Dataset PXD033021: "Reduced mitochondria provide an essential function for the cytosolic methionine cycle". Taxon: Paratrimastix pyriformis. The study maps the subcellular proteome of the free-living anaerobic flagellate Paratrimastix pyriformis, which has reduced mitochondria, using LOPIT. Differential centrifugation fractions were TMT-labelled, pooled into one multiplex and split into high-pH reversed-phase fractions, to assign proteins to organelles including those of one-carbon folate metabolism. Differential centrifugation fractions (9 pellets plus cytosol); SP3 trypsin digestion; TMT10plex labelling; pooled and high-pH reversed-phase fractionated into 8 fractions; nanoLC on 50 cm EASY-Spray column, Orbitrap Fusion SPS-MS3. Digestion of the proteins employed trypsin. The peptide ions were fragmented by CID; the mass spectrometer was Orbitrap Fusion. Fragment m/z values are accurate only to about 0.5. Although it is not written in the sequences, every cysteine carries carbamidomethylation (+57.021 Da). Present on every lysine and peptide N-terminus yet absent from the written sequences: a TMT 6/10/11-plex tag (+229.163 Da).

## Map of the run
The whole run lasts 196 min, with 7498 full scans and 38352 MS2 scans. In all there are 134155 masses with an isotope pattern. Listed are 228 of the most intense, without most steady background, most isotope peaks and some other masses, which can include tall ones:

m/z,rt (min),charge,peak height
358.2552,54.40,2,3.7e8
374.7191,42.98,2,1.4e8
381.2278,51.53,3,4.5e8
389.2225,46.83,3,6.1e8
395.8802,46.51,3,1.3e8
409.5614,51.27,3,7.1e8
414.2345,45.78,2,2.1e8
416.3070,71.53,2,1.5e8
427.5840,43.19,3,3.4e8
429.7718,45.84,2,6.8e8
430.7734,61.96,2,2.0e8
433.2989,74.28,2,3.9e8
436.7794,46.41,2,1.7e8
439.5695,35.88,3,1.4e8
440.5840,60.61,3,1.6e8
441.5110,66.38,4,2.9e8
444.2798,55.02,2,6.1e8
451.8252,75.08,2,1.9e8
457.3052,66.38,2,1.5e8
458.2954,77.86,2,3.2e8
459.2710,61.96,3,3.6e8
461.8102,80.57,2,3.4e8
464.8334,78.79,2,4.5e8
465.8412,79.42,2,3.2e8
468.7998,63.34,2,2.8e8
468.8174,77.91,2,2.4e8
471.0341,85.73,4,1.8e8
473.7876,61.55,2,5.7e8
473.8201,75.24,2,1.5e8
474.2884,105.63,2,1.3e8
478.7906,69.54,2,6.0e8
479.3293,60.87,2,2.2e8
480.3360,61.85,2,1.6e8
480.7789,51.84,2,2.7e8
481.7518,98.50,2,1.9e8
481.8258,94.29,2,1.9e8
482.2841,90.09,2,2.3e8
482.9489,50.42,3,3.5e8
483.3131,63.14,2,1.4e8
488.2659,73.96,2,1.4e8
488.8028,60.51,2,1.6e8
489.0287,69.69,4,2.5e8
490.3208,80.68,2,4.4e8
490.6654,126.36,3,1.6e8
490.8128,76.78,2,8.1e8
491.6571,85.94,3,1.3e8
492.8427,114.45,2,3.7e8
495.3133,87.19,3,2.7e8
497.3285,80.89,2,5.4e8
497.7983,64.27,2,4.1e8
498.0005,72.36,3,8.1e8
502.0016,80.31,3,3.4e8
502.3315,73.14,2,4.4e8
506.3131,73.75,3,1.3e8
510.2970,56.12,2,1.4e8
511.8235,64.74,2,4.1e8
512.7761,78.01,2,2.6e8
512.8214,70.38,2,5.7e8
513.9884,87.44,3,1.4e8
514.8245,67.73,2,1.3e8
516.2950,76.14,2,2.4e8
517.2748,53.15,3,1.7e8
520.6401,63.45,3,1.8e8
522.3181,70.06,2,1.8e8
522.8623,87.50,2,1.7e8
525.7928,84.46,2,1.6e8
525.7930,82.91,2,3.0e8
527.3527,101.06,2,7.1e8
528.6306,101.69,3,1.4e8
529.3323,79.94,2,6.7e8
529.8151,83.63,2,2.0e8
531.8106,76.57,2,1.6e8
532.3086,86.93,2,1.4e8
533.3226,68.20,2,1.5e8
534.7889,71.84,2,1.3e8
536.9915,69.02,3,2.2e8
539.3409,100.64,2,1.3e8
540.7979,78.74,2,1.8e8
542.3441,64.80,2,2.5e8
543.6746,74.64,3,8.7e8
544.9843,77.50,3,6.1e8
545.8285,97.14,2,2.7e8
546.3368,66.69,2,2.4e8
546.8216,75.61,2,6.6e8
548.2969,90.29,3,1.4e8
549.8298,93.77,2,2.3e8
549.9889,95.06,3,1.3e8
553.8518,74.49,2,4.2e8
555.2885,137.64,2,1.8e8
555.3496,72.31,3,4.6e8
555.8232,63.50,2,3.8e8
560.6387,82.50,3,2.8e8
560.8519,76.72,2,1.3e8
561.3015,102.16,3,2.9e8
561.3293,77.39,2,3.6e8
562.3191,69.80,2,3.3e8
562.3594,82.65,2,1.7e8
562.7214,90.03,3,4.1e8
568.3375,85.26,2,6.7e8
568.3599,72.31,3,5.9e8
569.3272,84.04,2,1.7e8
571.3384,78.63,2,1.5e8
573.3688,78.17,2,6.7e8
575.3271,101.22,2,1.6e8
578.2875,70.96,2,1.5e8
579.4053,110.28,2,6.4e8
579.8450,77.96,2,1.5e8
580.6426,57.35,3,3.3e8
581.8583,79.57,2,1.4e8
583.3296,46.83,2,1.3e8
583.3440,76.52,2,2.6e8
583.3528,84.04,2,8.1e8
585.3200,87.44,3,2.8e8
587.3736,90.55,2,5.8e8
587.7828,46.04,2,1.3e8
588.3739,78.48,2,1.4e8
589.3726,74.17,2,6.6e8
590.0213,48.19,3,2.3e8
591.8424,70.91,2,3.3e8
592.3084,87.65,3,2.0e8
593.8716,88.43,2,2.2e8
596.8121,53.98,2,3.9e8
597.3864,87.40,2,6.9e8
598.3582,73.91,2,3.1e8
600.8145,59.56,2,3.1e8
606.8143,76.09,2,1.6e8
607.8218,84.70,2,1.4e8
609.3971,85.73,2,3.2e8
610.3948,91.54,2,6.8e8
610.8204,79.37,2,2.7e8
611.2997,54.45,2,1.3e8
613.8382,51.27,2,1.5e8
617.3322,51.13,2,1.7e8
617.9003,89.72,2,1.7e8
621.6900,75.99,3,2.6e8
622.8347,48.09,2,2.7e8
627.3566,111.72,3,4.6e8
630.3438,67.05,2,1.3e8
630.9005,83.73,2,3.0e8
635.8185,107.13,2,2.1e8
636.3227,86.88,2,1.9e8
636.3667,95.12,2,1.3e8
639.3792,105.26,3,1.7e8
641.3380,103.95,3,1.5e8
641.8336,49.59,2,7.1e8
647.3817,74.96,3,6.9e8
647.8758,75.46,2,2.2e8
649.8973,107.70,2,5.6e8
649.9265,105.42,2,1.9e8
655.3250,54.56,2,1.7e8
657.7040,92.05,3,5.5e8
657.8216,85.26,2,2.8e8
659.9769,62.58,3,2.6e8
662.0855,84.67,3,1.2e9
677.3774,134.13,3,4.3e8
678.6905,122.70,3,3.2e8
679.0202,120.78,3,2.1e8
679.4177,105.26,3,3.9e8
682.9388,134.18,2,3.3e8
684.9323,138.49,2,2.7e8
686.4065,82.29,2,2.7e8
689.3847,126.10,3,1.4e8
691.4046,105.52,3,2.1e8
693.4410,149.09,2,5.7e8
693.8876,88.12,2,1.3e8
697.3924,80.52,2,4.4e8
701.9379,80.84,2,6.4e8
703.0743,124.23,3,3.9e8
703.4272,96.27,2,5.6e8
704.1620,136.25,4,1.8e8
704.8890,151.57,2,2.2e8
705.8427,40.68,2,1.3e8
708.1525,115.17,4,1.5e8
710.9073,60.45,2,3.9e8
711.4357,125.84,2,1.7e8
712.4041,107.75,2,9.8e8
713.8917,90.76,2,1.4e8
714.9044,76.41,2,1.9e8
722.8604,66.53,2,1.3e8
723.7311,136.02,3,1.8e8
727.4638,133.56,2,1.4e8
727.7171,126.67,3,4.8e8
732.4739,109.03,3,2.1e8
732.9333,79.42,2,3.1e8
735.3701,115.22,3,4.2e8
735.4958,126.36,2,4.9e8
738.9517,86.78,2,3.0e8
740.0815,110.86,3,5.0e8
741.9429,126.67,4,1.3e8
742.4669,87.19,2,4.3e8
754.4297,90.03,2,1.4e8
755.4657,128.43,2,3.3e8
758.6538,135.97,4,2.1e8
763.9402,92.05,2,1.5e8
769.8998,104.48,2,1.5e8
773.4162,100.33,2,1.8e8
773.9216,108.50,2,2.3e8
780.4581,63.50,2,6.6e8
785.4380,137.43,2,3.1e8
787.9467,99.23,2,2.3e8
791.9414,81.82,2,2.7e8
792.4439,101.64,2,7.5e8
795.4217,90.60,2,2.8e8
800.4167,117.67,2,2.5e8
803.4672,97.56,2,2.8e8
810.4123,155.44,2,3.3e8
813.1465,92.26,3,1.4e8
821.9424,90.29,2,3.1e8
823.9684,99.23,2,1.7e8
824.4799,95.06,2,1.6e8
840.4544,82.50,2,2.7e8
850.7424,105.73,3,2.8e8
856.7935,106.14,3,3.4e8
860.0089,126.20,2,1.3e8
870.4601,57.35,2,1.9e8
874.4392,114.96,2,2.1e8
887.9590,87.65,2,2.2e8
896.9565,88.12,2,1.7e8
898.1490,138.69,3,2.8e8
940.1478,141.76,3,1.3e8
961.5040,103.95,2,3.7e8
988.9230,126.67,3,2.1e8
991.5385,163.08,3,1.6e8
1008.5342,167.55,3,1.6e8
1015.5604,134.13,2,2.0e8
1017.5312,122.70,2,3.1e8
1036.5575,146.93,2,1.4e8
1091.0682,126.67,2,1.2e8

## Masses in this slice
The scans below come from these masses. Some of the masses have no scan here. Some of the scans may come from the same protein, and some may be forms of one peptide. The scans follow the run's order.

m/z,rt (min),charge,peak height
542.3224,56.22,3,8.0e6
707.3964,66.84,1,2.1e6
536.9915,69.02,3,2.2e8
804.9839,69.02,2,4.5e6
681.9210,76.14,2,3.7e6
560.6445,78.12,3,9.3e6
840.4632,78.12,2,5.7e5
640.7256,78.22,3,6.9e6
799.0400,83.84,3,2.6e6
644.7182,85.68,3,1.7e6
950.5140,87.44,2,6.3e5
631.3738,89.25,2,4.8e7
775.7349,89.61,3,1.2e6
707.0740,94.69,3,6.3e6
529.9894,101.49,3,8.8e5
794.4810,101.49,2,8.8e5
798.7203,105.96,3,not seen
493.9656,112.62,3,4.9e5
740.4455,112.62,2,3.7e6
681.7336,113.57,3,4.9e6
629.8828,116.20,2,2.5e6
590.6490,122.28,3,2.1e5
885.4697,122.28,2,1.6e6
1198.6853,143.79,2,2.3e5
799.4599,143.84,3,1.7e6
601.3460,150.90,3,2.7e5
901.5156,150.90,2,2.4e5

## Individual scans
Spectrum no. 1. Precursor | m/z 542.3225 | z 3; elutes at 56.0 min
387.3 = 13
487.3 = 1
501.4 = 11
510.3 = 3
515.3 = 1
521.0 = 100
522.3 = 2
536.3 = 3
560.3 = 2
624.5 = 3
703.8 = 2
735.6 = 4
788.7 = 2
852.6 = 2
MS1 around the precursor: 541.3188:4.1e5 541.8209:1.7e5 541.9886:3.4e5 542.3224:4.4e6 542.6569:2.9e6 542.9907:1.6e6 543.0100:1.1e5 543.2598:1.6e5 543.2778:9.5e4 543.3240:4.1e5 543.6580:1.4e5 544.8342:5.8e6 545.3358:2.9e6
Ranking:
1. KADIDM(ox)TK, 90%
From: 40S ribosomal protein S18 (PAPYR_10026, A0ABQ8U6V7)
Peak annotations: 624.5 -> y3; 852.6 -> y5; 387.3 -> b3 2+; 501.4 -> b5 2+; 536.3 -> p-H2O 3+

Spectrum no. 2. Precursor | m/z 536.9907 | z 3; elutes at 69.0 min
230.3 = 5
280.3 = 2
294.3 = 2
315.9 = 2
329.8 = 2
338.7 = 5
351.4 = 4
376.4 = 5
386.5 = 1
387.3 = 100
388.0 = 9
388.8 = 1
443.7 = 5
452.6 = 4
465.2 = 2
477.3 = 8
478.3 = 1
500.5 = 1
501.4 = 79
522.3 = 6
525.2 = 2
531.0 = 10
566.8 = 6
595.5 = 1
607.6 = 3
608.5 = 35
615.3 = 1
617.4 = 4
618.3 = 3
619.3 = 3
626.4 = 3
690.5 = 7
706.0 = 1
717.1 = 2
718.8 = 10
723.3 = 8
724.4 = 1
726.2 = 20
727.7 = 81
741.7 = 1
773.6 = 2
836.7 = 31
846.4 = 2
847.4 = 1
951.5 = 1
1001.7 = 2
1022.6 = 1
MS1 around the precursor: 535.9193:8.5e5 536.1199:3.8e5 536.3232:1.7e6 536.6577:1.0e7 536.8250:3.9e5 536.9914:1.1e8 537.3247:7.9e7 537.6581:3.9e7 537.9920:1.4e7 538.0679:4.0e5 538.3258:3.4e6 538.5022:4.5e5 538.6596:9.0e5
Relative to scan 1, the neutral mass is about 16.00 Da lighter. Shared peaks include scan 1's b3 2+ and b5 2+. Shifted by that mass: scan 1's y3 to 608.5, y5 to 836.7.
Ranking:
1. KADIDMTK, 99%
From: 40S ribosomal protein S18 (PAPYR_10026, A0ABQ8U6V7)
Peak annotations: 376.4 -> y1; 477.3 -> y2; 608.5 -> y3; 723.3 -> y4; 836.7 -> y5; 294.3 -> b1 2+; 329.8 -> b2 2+; 773.6 -> b3; 387.3 -> b3 2+; 1001.7 -> b5; 501.4 -> b5 2+; 566.8 -> b6 2+; 617.4 -> b7 2+; 531.0 -> p-H2O 3+; 478.3 -> y2 M+1; 724.4 -> y4 M+1

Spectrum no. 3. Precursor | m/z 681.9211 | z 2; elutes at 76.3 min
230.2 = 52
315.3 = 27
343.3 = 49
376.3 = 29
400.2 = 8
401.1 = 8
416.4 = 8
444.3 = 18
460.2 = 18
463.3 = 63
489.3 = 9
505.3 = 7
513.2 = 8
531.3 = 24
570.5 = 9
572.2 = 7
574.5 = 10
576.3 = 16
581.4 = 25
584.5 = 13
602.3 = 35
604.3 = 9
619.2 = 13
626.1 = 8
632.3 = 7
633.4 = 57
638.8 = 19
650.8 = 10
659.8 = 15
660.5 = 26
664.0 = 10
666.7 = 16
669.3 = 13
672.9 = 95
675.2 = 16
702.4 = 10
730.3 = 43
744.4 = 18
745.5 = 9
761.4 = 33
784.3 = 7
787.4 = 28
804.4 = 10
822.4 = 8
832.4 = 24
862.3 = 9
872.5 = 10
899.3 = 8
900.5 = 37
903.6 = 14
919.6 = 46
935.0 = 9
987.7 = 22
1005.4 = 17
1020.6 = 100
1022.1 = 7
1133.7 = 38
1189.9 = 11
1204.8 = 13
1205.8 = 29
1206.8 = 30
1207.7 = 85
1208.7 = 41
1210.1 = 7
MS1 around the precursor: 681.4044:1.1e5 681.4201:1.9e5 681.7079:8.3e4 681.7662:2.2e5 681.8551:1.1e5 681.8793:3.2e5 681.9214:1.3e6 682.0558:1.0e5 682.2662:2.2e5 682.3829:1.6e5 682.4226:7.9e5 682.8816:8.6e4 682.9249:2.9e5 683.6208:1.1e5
Ranking:
1. LTSAQGLSK, 99%
From: COMM domain-containing protein (PAPYR_2134, A0ABQ8URS3)
Peak annotations: 376.3 -> y1; 463.3 -> y2; 576.3 -> y3; 633.4 -> y4; 761.4 -> y5; 832.4 -> y6; 919.6 -> y7; 460.2 -> y7 2+; 1020.6 -> y8; 343.3 -> b1; 444.3 -> b2; 531.3 -> b3; 602.3 -> b4; 730.3 -> b5; 787.4 -> b6; 900.5 -> b7; 987.7 -> b8; 744.4 -> y5-NH3; 513.2 -> b3-H2O; 315.3 -> a1; 416.4 -> a2; 672.9 -> p-H2O 2+; 745.5 -> y5-NH3 M+1

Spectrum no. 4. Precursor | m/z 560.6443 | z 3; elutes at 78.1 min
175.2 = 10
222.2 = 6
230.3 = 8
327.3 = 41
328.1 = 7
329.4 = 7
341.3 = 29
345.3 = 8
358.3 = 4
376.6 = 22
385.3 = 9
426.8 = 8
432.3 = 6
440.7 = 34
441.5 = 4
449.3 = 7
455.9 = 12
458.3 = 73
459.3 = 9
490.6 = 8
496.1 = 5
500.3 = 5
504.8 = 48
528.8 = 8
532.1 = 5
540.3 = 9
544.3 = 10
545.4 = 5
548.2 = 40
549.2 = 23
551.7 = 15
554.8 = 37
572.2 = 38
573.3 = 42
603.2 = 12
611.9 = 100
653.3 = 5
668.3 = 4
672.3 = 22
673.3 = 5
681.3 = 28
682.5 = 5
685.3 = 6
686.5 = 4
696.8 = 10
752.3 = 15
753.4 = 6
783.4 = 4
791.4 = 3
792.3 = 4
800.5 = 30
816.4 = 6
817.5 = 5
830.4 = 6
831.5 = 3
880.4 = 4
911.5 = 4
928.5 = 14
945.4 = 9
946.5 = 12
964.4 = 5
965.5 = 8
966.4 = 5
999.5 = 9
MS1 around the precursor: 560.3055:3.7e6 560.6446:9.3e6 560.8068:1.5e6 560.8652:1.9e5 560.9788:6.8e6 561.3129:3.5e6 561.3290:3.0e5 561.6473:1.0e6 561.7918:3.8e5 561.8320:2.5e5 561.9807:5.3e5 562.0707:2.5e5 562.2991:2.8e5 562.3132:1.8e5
Ranking:
1. QWHAQQVDIGIR, 99%
From: 40S ribosomal protein S18 (PAPYR_10026, A0ABQ8U6V7)
Peak annotations: 175.2 -> y1; 345.3 -> y3; 458.3 -> y4; 573.3 -> y5; 672.3 -> y6; 800.5 -> y7; 928.5 -> y8; 999.5 -> y9; 500.3 -> y9 2+; 358.3 -> b1; 544.3 -> b2; 681.3 -> b3; 341.3 -> b3 2+; 752.3 -> b4; 376.6 -> b4 2+; 880.4 -> b5; 440.7 -> b5 2+; 504.8 -> b6 2+; 611.9 -> b8 2+; 668.3 -> b9 2+; 696.8 -> b10 2+; 327.3 -> y3-H2O; 783.4 -> y7-NH3; 911.5 -> y8-NH3; 455.9 -> y8-H2O 2+; 459.3 -> y4 M+1; 673.3 -> y6 M+1; 682.5 -> b3 M+1

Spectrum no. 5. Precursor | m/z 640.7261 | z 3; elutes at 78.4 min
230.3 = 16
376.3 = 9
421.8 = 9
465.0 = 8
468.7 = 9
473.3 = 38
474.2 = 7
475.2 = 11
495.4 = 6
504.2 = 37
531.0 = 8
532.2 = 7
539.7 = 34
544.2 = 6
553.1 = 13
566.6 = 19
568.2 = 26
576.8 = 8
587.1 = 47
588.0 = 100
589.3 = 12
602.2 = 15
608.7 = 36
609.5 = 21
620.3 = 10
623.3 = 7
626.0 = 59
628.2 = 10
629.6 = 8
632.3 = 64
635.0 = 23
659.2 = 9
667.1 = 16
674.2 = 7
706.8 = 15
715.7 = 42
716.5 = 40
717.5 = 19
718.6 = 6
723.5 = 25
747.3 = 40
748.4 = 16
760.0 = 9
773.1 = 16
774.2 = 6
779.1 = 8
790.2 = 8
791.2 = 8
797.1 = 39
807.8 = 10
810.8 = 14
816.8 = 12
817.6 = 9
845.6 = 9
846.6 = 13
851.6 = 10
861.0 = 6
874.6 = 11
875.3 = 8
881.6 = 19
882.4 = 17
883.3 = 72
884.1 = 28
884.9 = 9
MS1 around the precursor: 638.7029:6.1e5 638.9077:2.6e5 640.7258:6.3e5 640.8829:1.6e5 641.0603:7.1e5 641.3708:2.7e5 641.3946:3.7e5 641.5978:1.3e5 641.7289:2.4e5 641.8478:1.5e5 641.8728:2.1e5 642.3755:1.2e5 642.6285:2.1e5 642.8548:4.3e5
Ranking:
1. ATETDKVEIVK, 99%
From: 3'-5' exoribonuclease (PAPYR_3936, A0ABQ8UKZ3)
Peak annotations: 376.3 -> y1; 475.2 -> y2; 587.1 -> y6 2+; 760.0 -> y9 2+; 810.8 -> y10 2+; 632.3 -> b4; 747.3 -> b5; 553.1 -> b6 2+; 602.2 -> b7 2+; 667.1 -> b8 2+; 723.5 -> b9 2+; 773.1 -> b10 2+; 635.0 -> p-H2O 3+; 748.4 -> b5 M+1

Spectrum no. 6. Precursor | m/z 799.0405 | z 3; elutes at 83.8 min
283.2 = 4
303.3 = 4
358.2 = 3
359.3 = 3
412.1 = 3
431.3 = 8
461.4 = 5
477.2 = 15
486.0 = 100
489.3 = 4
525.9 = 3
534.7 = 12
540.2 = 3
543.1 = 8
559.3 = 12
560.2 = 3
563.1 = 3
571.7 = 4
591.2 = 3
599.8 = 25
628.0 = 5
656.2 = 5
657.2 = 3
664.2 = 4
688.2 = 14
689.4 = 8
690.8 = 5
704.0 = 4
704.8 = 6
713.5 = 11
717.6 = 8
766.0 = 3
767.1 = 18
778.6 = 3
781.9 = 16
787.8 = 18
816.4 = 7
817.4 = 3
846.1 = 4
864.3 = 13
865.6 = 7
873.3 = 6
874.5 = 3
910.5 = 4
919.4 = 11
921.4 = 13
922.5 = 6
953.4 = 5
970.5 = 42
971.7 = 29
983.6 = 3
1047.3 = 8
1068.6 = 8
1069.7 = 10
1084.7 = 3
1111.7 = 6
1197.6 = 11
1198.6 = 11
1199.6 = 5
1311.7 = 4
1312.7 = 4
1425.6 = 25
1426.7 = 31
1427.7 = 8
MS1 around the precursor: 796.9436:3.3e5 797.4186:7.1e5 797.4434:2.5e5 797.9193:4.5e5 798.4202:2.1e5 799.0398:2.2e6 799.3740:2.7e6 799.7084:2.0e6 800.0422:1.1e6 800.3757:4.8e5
Ranking:
1. MQGGGGFGFEGGNPGQEQQQR, 99%
From: DnaJ shv (PAPYR_5254, A0ABQ8UJH6)
Peak annotations: 303.3 -> y2; 431.3 -> y3; 559.3 -> y4; 688.2 -> y5; 816.4 -> y6; 873.3 -> y7; 970.5 -> y8; 486.0 -> y8 2+; 543.1 -> y9 2+; 1198.6 -> y11; 489.3 -> b2; 864.3 -> b7; 921.4 -> b8; 1068.6 -> b9; 1197.6 -> b10; 628.0 -> b11 2+; 1311.7 -> b12; 1425.6 -> b13; 713.5 -> b13 2+; 919.4 -> b17 2+; 953.4 -> y8-NH3; 599.8 -> y11 2+ or b10 2+; 560.2 -> y4 M+1; 817.4 -> y6 M+1; 874.5 -> y7 M+1; 922.5 -> b8 M+1; 1199.6 -> y11 M+1; 1312.7 -> b12 M+1

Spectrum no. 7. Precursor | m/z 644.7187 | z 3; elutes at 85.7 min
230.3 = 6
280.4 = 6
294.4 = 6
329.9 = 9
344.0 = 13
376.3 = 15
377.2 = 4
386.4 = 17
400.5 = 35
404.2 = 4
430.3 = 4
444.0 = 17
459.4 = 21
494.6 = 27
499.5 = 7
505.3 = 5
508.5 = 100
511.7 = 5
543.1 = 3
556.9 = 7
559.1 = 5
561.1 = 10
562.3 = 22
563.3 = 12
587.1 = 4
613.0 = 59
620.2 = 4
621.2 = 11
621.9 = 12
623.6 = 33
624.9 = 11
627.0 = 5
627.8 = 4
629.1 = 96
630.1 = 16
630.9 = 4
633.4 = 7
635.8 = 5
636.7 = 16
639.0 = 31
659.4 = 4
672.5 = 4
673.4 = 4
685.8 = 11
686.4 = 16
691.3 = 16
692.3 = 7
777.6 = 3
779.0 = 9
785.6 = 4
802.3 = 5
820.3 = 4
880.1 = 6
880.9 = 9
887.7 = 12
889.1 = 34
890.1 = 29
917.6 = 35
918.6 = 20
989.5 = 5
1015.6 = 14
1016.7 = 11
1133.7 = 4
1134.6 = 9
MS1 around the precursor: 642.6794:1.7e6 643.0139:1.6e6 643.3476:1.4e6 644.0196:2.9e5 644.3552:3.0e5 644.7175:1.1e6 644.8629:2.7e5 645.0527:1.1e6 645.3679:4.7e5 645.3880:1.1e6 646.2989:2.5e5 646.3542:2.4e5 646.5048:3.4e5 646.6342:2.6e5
Ranking:
1. KVISEPEEWK, 99%
From: 40S ribosomal protein S18 (PAPYR_10026, A0ABQ8U6V7)
Peak annotations: 376.3 -> y1; 562.3 -> y2; 691.3 -> y3; 820.3 -> y4; 917.6 -> y5; 459.4 -> y5 2+; 1133.7 -> y7; 623.6 -> y8 2+; 344.0 -> b2 2+; 400.5 -> b3 2+; 444.0 -> b4 2+; 1015.6 -> b5; 508.5 -> b5 2+; 556.9 -> b6 2+; 621.2 -> b7 2+; 685.8 -> b8 2+; 779.0 -> b9 2+; 802.3 -> y4-H2O; 499.5 -> b5-H2O 2+; 639.0 -> p-H2O 3+; 377.2 -> y1 M+1; 692.3 -> y3 M+1; 918.6 -> y5 M+1; 1016.7 -> b5 M+1

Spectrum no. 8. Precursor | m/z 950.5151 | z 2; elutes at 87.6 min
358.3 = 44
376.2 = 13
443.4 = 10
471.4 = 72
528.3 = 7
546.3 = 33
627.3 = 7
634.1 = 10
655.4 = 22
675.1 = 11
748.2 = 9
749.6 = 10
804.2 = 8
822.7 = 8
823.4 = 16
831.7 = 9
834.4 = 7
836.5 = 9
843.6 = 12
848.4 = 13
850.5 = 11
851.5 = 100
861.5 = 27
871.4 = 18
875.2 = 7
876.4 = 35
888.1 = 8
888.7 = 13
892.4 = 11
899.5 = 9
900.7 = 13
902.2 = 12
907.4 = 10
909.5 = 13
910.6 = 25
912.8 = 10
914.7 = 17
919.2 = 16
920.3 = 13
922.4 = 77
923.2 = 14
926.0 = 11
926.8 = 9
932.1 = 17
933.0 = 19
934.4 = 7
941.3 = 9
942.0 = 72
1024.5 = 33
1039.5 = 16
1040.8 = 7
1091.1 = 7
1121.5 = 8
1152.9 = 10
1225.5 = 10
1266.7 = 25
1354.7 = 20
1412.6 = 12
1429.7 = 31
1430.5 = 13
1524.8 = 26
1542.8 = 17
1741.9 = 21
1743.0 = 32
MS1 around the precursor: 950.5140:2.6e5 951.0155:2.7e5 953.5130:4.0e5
Ranking:
1. QIYNQYGEEGLK, 99%
From: DnaJ shv (PAPYR_5254, A0ABQ8UJH6)
Peak annotations: 376.2 -> y1; 546.3 -> y3; 804.2 -> y5; 861.5 -> y6; 1024.5 -> y7; 1266.7 -> y9; 1429.7 -> y10; 1542.8 -> y11; 471.4 -> b2; 748.2 -> b4; 876.4 -> b5; 1039.5 -> b6; 1225.5 -> b8; 1354.7 -> b9; 1524.8 -> b11; 528.3 -> y3-H2O; 1412.6 -> y10-NH3; 443.4 -> a2; 848.4 -> a5; 358.3 -> b1 or y1-H2O; 634.1 -> y9 2+ or b3

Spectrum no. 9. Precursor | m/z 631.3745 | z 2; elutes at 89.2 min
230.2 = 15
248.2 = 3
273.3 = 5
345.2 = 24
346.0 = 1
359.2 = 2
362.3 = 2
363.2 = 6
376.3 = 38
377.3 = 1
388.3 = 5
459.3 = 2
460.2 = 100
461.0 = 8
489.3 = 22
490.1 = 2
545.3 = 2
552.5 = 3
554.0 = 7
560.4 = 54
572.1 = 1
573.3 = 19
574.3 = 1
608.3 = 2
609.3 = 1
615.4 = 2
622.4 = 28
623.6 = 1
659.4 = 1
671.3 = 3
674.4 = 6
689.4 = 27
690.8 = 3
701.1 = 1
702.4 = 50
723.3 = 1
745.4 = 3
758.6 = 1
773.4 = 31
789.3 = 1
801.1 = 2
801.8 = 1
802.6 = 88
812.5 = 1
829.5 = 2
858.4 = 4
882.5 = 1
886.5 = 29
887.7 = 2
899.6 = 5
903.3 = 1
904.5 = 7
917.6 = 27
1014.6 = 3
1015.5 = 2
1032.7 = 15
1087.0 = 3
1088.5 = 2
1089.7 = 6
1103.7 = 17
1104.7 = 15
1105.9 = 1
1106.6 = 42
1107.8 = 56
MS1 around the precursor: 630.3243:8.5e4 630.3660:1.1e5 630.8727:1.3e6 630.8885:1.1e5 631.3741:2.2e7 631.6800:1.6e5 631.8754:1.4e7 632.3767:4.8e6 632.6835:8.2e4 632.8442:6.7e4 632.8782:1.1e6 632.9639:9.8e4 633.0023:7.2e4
Ranking:
1. DDLEALK, 99%
From: 40S ribosomal protein S18 (PAPYR_10026, A0ABQ8U6V7)
Peak annotations: 376.3 -> y1; 489.3 -> y2; 560.4 -> y3; 689.4 -> y4; 802.6 -> y5; 917.6 -> y6; 459.3 -> y6 2+; 345.2 -> b1; 460.2 -> b2; 573.3 -> b3; 702.4 -> b4; 773.4 -> b5; 886.5 -> b6; 899.6 -> y6-H2O; 545.3 -> a3; 674.4 -> a4; 745.4 -> a5; 622.4 -> p-H2O 2+; 377.3 -> y1 M+1; 461.0 -> b2 M+1; 490.1 -> y2 M+1; 574.3 -> b3 M+1

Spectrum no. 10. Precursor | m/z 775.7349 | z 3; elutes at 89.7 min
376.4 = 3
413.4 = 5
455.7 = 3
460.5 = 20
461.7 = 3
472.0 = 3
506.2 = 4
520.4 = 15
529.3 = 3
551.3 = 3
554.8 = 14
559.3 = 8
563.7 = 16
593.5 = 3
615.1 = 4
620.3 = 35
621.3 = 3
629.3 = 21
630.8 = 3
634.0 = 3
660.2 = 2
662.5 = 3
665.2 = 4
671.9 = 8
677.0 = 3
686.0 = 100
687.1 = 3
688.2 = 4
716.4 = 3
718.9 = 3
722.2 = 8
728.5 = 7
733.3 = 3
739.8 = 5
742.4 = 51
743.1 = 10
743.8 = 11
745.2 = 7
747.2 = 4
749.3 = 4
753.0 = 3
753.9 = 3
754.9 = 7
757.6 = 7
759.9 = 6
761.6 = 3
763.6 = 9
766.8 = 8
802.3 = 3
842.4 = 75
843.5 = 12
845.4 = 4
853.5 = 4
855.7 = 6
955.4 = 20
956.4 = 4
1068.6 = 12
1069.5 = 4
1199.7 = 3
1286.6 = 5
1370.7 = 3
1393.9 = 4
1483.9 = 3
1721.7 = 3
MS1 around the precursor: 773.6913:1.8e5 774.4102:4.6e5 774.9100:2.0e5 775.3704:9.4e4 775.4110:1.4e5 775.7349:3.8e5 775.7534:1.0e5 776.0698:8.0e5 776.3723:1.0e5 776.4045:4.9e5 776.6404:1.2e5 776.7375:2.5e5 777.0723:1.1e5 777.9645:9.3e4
Ranking:
1. AQVTSHGESMIIPGEGMPVR, 99%
From: DnaJ shv (PAPYR_5254, A0ABQ8UJH6)
Peak annotations: 559.3 -> y5; 688.2 -> y6; 745.2 -> y7; 842.4 -> y8; 955.4 -> y9; 1068.6 -> y10; 1199.7 -> y11; 1286.6 -> y12; 716.4 -> b5; 853.5 -> b6; 455.7 -> b7 2+; 520.4 -> b8 2+; 563.7 -> b9 2+; 1370.7 -> b11; 686.0 -> b11 2+; 742.4 -> b12 2+; 554.8 -> b9-H2O 2+; 620.3 -> b10-H2O 2+; 677.0 -> b11-H2O 2+; 629.3 -> b4 or b10 2+; 843.5 -> y8 M+1; 956.4 -> y9 M+1; 1069.5 -> y10 M+1

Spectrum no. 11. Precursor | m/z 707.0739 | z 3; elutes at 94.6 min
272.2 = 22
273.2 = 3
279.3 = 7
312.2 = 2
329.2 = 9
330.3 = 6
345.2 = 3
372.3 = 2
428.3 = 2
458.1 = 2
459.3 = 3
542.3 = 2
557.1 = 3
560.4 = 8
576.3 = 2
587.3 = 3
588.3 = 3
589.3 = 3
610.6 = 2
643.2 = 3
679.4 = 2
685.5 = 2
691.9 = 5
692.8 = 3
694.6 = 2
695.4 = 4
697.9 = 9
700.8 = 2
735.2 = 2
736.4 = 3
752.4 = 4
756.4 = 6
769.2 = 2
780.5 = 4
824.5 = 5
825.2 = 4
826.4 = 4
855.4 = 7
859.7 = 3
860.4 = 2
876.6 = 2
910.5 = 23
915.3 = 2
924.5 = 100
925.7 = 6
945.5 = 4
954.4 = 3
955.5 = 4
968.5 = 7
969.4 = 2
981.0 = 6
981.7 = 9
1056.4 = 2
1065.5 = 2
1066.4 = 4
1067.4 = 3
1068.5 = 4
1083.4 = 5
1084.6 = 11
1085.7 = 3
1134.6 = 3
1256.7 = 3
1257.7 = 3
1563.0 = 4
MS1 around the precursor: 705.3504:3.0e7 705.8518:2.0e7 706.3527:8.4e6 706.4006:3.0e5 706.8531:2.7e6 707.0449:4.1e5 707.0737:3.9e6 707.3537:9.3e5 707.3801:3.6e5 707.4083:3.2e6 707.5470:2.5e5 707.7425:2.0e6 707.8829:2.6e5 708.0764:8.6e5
Ranking:
1. AASTPVVLPTALPDREPR, 99%
From: Peroxisomal assembly protein PEX3 (PAPYR_5495, A0ABQ8UHP2)
Peak annotations: 272.2 -> y2; 279.3 -> y4 2+; 780.5 -> y14 2+; 910.5 -> y17 2+; 372.3 -> b2; 459.3 -> b3; 560.4 -> b4; 329.2 -> b5 2+; 756.4 -> b6; 855.4 -> b7; 968.5 -> b8; 1563.0 -> b14; 924.5 -> b16 2+; 752.4 -> y6-NH3; 1134.6 -> y10-NH3; 542.3 -> b4-H2O; 969.4 -> b8 M+1

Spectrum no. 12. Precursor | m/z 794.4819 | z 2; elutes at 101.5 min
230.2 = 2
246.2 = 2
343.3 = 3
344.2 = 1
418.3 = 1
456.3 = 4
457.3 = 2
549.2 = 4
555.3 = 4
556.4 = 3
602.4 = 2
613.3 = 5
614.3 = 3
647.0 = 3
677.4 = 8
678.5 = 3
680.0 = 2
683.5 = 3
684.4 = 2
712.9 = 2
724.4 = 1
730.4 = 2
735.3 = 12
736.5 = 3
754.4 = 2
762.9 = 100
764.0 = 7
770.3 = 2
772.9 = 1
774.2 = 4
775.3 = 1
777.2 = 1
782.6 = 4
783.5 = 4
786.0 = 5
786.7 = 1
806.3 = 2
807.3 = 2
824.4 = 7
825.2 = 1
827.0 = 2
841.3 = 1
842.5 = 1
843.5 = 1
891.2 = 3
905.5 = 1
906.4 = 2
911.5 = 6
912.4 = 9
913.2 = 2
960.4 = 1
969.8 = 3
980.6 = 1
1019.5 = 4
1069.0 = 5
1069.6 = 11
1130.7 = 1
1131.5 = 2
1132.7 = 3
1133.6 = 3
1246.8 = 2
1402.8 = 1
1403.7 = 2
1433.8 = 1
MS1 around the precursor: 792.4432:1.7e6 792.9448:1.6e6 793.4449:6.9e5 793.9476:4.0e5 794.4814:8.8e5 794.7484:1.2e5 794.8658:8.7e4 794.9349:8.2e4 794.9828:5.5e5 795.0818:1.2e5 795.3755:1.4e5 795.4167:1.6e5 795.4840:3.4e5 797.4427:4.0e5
Ranking:
1. LLVQVEPGM(ox)K, 90%
From: DnaJ shv (PAPYR_5254, A0ABQ8UJH6)
Peak annotations: 677.4 -> y4; 1132.7 -> y8; 343.3 -> b1; 456.3 -> b2; 555.3 -> b3; 683.5 -> b4; 782.6 -> b5; 911.5 -> b6; 678.5 -> y4 M+1; 1133.6 -> y8 M+1

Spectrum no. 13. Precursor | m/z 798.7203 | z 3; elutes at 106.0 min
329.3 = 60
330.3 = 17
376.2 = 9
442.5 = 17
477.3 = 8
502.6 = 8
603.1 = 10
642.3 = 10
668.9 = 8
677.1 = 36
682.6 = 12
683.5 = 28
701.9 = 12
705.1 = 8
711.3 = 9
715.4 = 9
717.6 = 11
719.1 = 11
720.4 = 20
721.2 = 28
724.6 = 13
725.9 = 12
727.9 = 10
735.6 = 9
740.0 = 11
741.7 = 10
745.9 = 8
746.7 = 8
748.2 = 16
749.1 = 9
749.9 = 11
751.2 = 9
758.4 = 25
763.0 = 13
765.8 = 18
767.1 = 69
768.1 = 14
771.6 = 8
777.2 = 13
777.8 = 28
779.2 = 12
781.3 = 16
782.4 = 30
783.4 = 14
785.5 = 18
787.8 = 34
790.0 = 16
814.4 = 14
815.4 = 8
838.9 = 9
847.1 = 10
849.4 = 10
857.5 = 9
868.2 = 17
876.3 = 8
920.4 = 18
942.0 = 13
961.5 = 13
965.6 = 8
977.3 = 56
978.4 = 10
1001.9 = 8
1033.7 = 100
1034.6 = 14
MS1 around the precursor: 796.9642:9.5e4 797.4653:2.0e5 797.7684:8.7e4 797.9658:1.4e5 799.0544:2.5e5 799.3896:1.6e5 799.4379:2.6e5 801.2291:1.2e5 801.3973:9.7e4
Ranking:
1. AGDEIVFNEM(ox)GDASAEALPGR, 90%
From: DnaJ shv (PAPYR_5254, A0ABQ8UJH6)
Peak annotations: 329.3 -> y3; 442.5 -> y4; 642.3 -> y6; 717.6 -> y14 2+; 715.4 -> b5; 814.4 -> b6; 705.1 -> b11 2+; 977.3 -> b17 2+; 1033.7 -> b18 2+; 961.5 -> b7 or y18 2+; 815.4 -> b6 M+1

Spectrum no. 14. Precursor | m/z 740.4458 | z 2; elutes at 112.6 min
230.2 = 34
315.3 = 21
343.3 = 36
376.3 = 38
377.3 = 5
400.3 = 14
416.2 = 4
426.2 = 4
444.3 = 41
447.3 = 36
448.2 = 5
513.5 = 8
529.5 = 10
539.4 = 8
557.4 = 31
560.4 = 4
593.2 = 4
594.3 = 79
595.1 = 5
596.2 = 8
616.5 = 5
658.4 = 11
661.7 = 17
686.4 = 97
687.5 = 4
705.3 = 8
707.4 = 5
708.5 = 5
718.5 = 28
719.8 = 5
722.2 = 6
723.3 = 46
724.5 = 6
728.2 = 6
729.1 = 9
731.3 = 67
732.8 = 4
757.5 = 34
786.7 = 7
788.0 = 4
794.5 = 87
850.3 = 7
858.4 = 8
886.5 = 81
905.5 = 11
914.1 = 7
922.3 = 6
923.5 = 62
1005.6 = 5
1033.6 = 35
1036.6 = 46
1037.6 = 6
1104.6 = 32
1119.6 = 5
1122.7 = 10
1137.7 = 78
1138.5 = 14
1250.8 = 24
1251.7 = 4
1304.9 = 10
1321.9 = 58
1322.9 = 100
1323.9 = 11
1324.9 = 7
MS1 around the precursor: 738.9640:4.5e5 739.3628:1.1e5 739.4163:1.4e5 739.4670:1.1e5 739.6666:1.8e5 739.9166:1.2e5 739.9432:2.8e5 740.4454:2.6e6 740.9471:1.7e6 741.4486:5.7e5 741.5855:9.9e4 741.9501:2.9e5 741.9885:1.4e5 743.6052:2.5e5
Ranking:
1. LTLEAEFAK, 99%
From: Peroxisomal assembly protein PEX3 (PAPYR_5495, A0ABQ8UHP2)
Peak annotations: 376.3 -> y1; 447.3 -> y2; 594.3 -> y3; 723.3 -> y4; 794.5 -> y5; 923.5 -> y6; 1036.6 -> y7; 1137.7 -> y8; 343.3 -> b1; 444.3 -> b2; 557.4 -> b3; 686.4 -> b4; 757.5 -> b5; 886.5 -> b6; 1033.6 -> b7; 1104.6 -> b8; 905.5 -> y6-H2O; 1119.6 -> y8-H2O; 560.4 -> y8-H2O 2+; 426.2 -> b2-H2O; 539.4 -> b3-H2O; 315.3 -> a1; 416.2 -> a2; 529.5 -> a3; 658.4 -> a4; 858.4 -> a6; 1005.6 -> a7; 731.3 -> p-H2O 2+; 377.3 -> y1 M+1; 448.2 -> y2 M+1; 687.5 -> b4 M+1; 1037.6 -> y7 M+1; 1138.5 -> y8 M+1

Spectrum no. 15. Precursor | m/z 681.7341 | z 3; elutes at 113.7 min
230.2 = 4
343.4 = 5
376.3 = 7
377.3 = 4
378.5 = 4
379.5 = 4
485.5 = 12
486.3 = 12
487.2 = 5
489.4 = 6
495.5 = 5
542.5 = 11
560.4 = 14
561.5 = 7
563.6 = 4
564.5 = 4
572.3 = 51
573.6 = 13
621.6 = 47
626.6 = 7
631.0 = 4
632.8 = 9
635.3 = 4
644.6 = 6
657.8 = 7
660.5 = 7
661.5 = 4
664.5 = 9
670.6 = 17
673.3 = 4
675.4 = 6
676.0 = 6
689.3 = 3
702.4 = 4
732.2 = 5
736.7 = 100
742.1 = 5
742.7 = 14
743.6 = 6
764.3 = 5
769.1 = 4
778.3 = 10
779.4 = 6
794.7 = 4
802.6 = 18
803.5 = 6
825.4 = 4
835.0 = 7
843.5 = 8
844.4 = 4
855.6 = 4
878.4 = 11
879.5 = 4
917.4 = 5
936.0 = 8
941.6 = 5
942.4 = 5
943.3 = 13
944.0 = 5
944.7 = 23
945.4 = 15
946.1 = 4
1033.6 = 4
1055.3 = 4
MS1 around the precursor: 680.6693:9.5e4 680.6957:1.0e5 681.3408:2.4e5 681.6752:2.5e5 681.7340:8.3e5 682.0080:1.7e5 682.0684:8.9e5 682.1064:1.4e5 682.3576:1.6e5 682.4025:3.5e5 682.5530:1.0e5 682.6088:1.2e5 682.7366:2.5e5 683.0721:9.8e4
Compared with scan 9, the neutral mass is about 781.45 Da heavier. Shared peaks include scan 9's y1, y2, y3 and y5.
Ranking:
1. QVDIGIRDDLEALK, 99%
From: 40S ribosomal protein S18 (PAPYR_10026, A0ABQ8U6V7)
Peak annotations: 376.3 -> y1; 489.4 -> y2; 560.4 -> y3; 802.6 -> y5; 736.7 -> y11 2+; 843.5 -> y13 2+; 572.3 -> b3; 855.6 -> b6; 621.6 -> b9 2+; 742.7 -> b11 2+; 778.3 -> b12 2+; 561.5 -> y3 M+1; 803.5 -> y5 M+1

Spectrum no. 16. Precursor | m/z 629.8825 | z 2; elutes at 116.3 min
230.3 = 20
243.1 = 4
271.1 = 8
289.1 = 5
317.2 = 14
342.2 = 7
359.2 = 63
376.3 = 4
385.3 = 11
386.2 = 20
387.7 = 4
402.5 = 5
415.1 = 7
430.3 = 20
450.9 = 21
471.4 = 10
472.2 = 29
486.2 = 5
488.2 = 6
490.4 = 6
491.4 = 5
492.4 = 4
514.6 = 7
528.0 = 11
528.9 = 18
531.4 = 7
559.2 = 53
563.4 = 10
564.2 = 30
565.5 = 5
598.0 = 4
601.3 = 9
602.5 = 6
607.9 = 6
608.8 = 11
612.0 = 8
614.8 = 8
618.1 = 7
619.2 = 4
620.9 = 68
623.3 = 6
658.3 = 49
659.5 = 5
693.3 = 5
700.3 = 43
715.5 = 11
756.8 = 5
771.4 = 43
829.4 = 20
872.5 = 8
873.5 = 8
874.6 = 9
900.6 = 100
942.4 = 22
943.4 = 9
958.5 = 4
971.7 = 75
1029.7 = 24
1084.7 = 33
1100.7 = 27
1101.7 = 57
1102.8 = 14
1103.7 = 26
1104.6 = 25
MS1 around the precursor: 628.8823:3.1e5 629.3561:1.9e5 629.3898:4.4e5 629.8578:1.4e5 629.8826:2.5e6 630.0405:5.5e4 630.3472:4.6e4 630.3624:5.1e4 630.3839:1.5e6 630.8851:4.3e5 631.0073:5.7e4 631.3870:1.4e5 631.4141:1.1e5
Ranking:
1. SLEVLEALR, 99%
From: Uncharacterized protein (PAPYR_4550, A0ABQ8URY2)
Peak annotations: 359.2 -> y3; 488.2 -> y4; 601.3 -> y5; 700.3 -> y6; 829.4 -> y7; 415.1 -> y7 2+; 942.4 -> y8; 317.2 -> b1; 430.3 -> b2; 559.2 -> b3; 658.3 -> b4; 771.4 -> b5; 900.6 -> b6; 971.7 -> b7; 1084.7 -> b8; 271.1 -> y2-NH3; 289.1 -> a1; 531.4 -> a3; 872.5 -> a6; 620.9 -> p-H2O 2+; 943.4 -> y8 M+1

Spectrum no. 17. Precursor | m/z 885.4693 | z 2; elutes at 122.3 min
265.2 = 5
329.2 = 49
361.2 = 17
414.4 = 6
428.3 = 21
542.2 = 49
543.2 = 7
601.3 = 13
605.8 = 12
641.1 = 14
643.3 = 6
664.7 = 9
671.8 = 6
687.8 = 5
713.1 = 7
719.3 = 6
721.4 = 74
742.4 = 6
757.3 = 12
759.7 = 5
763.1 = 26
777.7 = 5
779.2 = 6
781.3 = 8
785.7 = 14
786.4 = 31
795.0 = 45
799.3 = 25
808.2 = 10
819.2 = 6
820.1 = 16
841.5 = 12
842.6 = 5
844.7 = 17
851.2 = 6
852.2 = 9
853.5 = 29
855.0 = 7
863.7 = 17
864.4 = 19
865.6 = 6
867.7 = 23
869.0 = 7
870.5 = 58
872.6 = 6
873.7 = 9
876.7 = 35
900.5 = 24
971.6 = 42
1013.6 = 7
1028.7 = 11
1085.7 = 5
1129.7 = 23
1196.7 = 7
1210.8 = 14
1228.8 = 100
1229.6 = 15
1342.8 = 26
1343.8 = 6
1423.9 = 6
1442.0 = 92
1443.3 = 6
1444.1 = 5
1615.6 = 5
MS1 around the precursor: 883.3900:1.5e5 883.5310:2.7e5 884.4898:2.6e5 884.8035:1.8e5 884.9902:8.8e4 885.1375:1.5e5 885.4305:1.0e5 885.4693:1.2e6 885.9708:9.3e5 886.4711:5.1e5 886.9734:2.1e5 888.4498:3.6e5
Ranking:
1. VVNTNITGTVNVM(ox)Y, 99%
From: 40S ribosomal protein S18 (PAPYR_10026, A0ABQ8U6V7)
Peak annotations: 542.2 -> y4; 641.1 -> y5; 742.4 -> y6; 799.3 -> y7; 900.5 -> y8; 1013.6 -> y9; 643.3 -> b4; 757.3 -> b5; 870.5 -> b6; 971.6 -> b7; 1028.7 -> b8; 1129.7 -> b9; 1342.8 -> b11; 781.3 -> y7-H2O; 853.5 -> b6-NH3; 1210.8 -> b10-H2O; 329.2 -> y2 or b1; 428.3 -> y3 or b2; 1228.8 -> y11 or b10; 1442.0 -> b12 or y13; 876.7 -> p-H2O 2+; 543.2 -> y4 M+1; 1343.8 -> b11 M+1

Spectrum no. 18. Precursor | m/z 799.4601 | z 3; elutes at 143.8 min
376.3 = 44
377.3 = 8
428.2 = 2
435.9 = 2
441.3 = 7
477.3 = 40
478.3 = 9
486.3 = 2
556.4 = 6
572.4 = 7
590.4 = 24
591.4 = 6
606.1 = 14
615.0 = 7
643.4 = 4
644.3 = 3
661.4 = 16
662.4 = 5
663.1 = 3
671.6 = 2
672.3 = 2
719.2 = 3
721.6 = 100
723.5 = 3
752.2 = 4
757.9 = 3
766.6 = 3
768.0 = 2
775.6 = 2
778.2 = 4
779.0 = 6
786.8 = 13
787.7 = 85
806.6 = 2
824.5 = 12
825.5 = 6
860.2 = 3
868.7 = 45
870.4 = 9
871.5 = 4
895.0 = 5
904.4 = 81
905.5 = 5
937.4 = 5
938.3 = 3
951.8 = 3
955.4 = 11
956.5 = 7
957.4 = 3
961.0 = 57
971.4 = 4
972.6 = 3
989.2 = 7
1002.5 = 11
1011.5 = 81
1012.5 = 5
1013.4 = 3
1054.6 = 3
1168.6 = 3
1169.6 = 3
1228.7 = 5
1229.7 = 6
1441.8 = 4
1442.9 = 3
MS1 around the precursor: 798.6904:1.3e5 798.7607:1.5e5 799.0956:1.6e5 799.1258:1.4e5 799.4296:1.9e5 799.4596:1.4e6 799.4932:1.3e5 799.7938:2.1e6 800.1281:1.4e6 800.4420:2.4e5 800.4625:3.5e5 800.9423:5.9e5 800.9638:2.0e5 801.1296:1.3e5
Against scan 17, this peptide measures about 626.43 Da heavier. The peaks in common include scan 17's b6 and b7. Shifted by that mass: that scan's y4 to 1168.6 (y8 here).
Ranking:
1. VVNTNITGTVNVMYALTK, 99%
From: 40S ribosomal protein S18 (PAPYR_10026, A0ABQ8U6V7)
Peak annotations: 376.3 -> y1; 477.3 -> y2; 590.4 -> y3; 661.4 -> y4; 824.5 -> y5; 955.4 -> y6; 1054.6 -> y7; 1168.6 -> y8; 428.2 -> b2; 870.4 -> b6; 971.4 -> b7; 1228.7 -> b10; 615.0 -> b10 2+; 1441.8 -> b12; 721.6 -> b12 2+; 786.8 -> b13 2+; 868.7 -> b14 2+; 904.4 -> b15 2+; 961.0 -> b16 2+; 572.4 -> y3-H2O; 806.6 -> y5-H2O; 606.1 -> b10-H2O 2+; 1002.5 -> b17-H2O 2+ or b17-NH3 2+; 1011.5 -> b17 2+ or b8-NH3; 377.3 -> y1 M+1; 478.3 -> y2 M+1; 591.4 -> y3 M+1; 662.4 -> y4 M+1; 825.5 -> y5 M+1; 871.5 -> b6 M+1; 956.5 -> y6 M+1; 972.6 -> b7 M+1; 1442.9 -> b12 M+1

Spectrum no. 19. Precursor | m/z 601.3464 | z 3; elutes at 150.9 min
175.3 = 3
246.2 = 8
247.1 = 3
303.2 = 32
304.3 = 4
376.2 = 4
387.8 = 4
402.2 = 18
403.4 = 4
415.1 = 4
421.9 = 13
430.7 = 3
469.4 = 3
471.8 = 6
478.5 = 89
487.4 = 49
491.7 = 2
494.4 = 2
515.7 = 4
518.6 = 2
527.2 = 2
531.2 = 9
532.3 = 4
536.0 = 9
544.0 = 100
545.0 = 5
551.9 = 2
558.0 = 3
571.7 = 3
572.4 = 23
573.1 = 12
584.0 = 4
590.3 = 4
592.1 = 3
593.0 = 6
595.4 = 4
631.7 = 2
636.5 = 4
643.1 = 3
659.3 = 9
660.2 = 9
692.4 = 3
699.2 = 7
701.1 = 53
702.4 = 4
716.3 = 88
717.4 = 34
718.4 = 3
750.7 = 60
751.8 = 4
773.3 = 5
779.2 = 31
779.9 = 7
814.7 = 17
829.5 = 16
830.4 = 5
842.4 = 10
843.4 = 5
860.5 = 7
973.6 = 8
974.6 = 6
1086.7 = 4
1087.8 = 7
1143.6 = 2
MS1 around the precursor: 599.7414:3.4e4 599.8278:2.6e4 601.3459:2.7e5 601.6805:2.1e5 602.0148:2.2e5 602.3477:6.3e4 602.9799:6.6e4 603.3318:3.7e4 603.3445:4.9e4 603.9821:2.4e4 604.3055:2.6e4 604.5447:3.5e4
Ranking:
1. TDTILSLLGQEVGAR, 99%
From: Formate/nitrite family transporter (PAPYR_7781, A0ABQ8UC40)
Peak annotations: 175.3 -> y1; 246.2 -> y2; 303.2 -> y3; 402.2 -> y4; 531.2 -> y5; 659.3 -> y6; 716.3 -> y7; 829.5 -> y8; 471.8 -> y9 2+; 571.7 -> y11 2+; 660.2 -> b4; 860.5 -> b6; 973.6 -> b7; 487.4 -> b7 2+; 1086.7 -> b8; 544.0 -> b8 2+; 1143.6 -> b9; 636.5 -> b10 2+; 701.1 -> b11 2+; 750.7 -> b12 2+; 779.2 -> b13 2+; 814.7 -> b14 2+; 842.4 -> b6-H2O; 478.5 -> b7-H2O 2+; 403.4 -> y4 M+1; 532.3 -> y5 M+1; 717.4 -> y7 M+1; 830.4 -> y8 M+1; 843.4 -> b6-H2O M+1; 974.6 -> b7 M+1

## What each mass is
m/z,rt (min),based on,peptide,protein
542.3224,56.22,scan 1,KADIDM(ox)TK,40S ribosomal protein S18 (A0ABQ8U6V7)
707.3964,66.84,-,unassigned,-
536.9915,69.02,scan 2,KADIDMTK,40S ribosomal protein S18 (A0ABQ8U6V7)
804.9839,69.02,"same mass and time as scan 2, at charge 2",KADIDMTK,40S ribosomal protein S18 (A0ABQ8U6V7)
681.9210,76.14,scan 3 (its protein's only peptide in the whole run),LTSAQGLSK,COMM domain-containing protein (A0ABQ8URS3) (rests on one peptide)
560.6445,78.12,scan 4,QWHAQQVDIGIR,40S ribosomal protein S18 (A0ABQ8U6V7)
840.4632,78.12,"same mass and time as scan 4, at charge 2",QWHAQQVDIGIR,40S ribosomal protein S18 (A0ABQ8U6V7)
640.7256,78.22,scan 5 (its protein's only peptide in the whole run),ATETDKVEIVK,3'-5' exoribonuclease (A0ABQ8UKZ3) (rests on one peptide)
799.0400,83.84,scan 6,MQGGGGFGFEGGNPGQEQQQR,DnaJ shv (A0ABQ8UJH6)
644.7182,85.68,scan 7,KVISEPEEWK,40S ribosomal protein S18 (A0ABQ8U6V7)
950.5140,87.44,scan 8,QIYNQYGEEGLK,DnaJ shv (A0ABQ8UJH6)
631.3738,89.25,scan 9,DDLEALK,40S ribosomal protein S18 (A0ABQ8U6V7)
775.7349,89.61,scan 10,AQVTSHGESMIIPGEGMPVR,DnaJ shv (A0ABQ8UJH6)
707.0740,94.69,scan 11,AASTPVVLPTALPDREPR,Peroxisomal assembly protein PEX3 (A0ABQ8UHP2)
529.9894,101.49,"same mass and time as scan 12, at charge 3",LLVQVEPGM(ox)K,DnaJ shv (A0ABQ8UJH6)
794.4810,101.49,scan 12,LLVQVEPGM(ox)K,DnaJ shv (A0ABQ8UJH6)
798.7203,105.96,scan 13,AGDEIVFNEM(ox)GDASAEALPGR,DnaJ shv (A0ABQ8UJH6)
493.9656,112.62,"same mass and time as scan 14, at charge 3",LTLEAEFAK,Peroxisomal assembly protein PEX3 (A0ABQ8UHP2)
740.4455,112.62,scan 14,LTLEAEFAK,Peroxisomal assembly protein PEX3 (A0ABQ8UHP2)
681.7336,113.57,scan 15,QVDIGIRDDLEALK,40S ribosomal protein S18 (A0ABQ8U6V7)
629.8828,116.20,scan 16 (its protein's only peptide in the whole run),SLEVLEALR,Uncharacterized protein (A0ABQ8URY2) (rests on one peptide)
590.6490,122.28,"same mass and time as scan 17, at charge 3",VVNTNITGTVNVM(ox)Y,40S ribosomal protein S18 (A0ABQ8U6V7)
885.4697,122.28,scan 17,VVNTNITGTVNVM(ox)Y,40S ribosomal protein S18 (A0ABQ8U6V7)
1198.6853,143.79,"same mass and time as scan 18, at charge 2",VVNTNITGTVNVMYALTK,40S ribosomal protein S18 (A0ABQ8U6V7)
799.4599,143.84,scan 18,VVNTNITGTVNVMYALTK,40S ribosomal protein S18 (A0ABQ8U6V7)
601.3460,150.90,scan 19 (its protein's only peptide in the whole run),TDTILSLLGQEVGAR,Formate/nitrite family transporter (A0ABQ8UC40) (rests on one peptide)
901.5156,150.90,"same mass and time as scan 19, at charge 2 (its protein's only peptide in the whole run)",TDTILSLLGQEVGAR,Formate/nitrite family transporter (A0ABQ8UC40) (rests on one peptide)

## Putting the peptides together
- Scans 1, 2, 4, 7, 9, 15, 17 and 18: 7 peptides of 40S ribosomal protein S18 (PAPYR_10026, A0ABQ8U6V7). These scans cover residues 71-88, 103-110, 125-134 and 153-171 of its 215 residues.
- Scans 6, 8, 10, 12 and 13: 5 peptides of DnaJ shv (PAPYR_5254, A0ABQ8UJH6). These scans cover residues 76-87, 109-129, 211-241 and 293-312 of its 349 residues.
- Scans 11 and 14: 2 peptides of Peroxisomal assembly protein PEX3 (PAPYR_5495, A0ABQ8UHP2). These scans cover residues 257-274 and 337-345 of its 424 residues.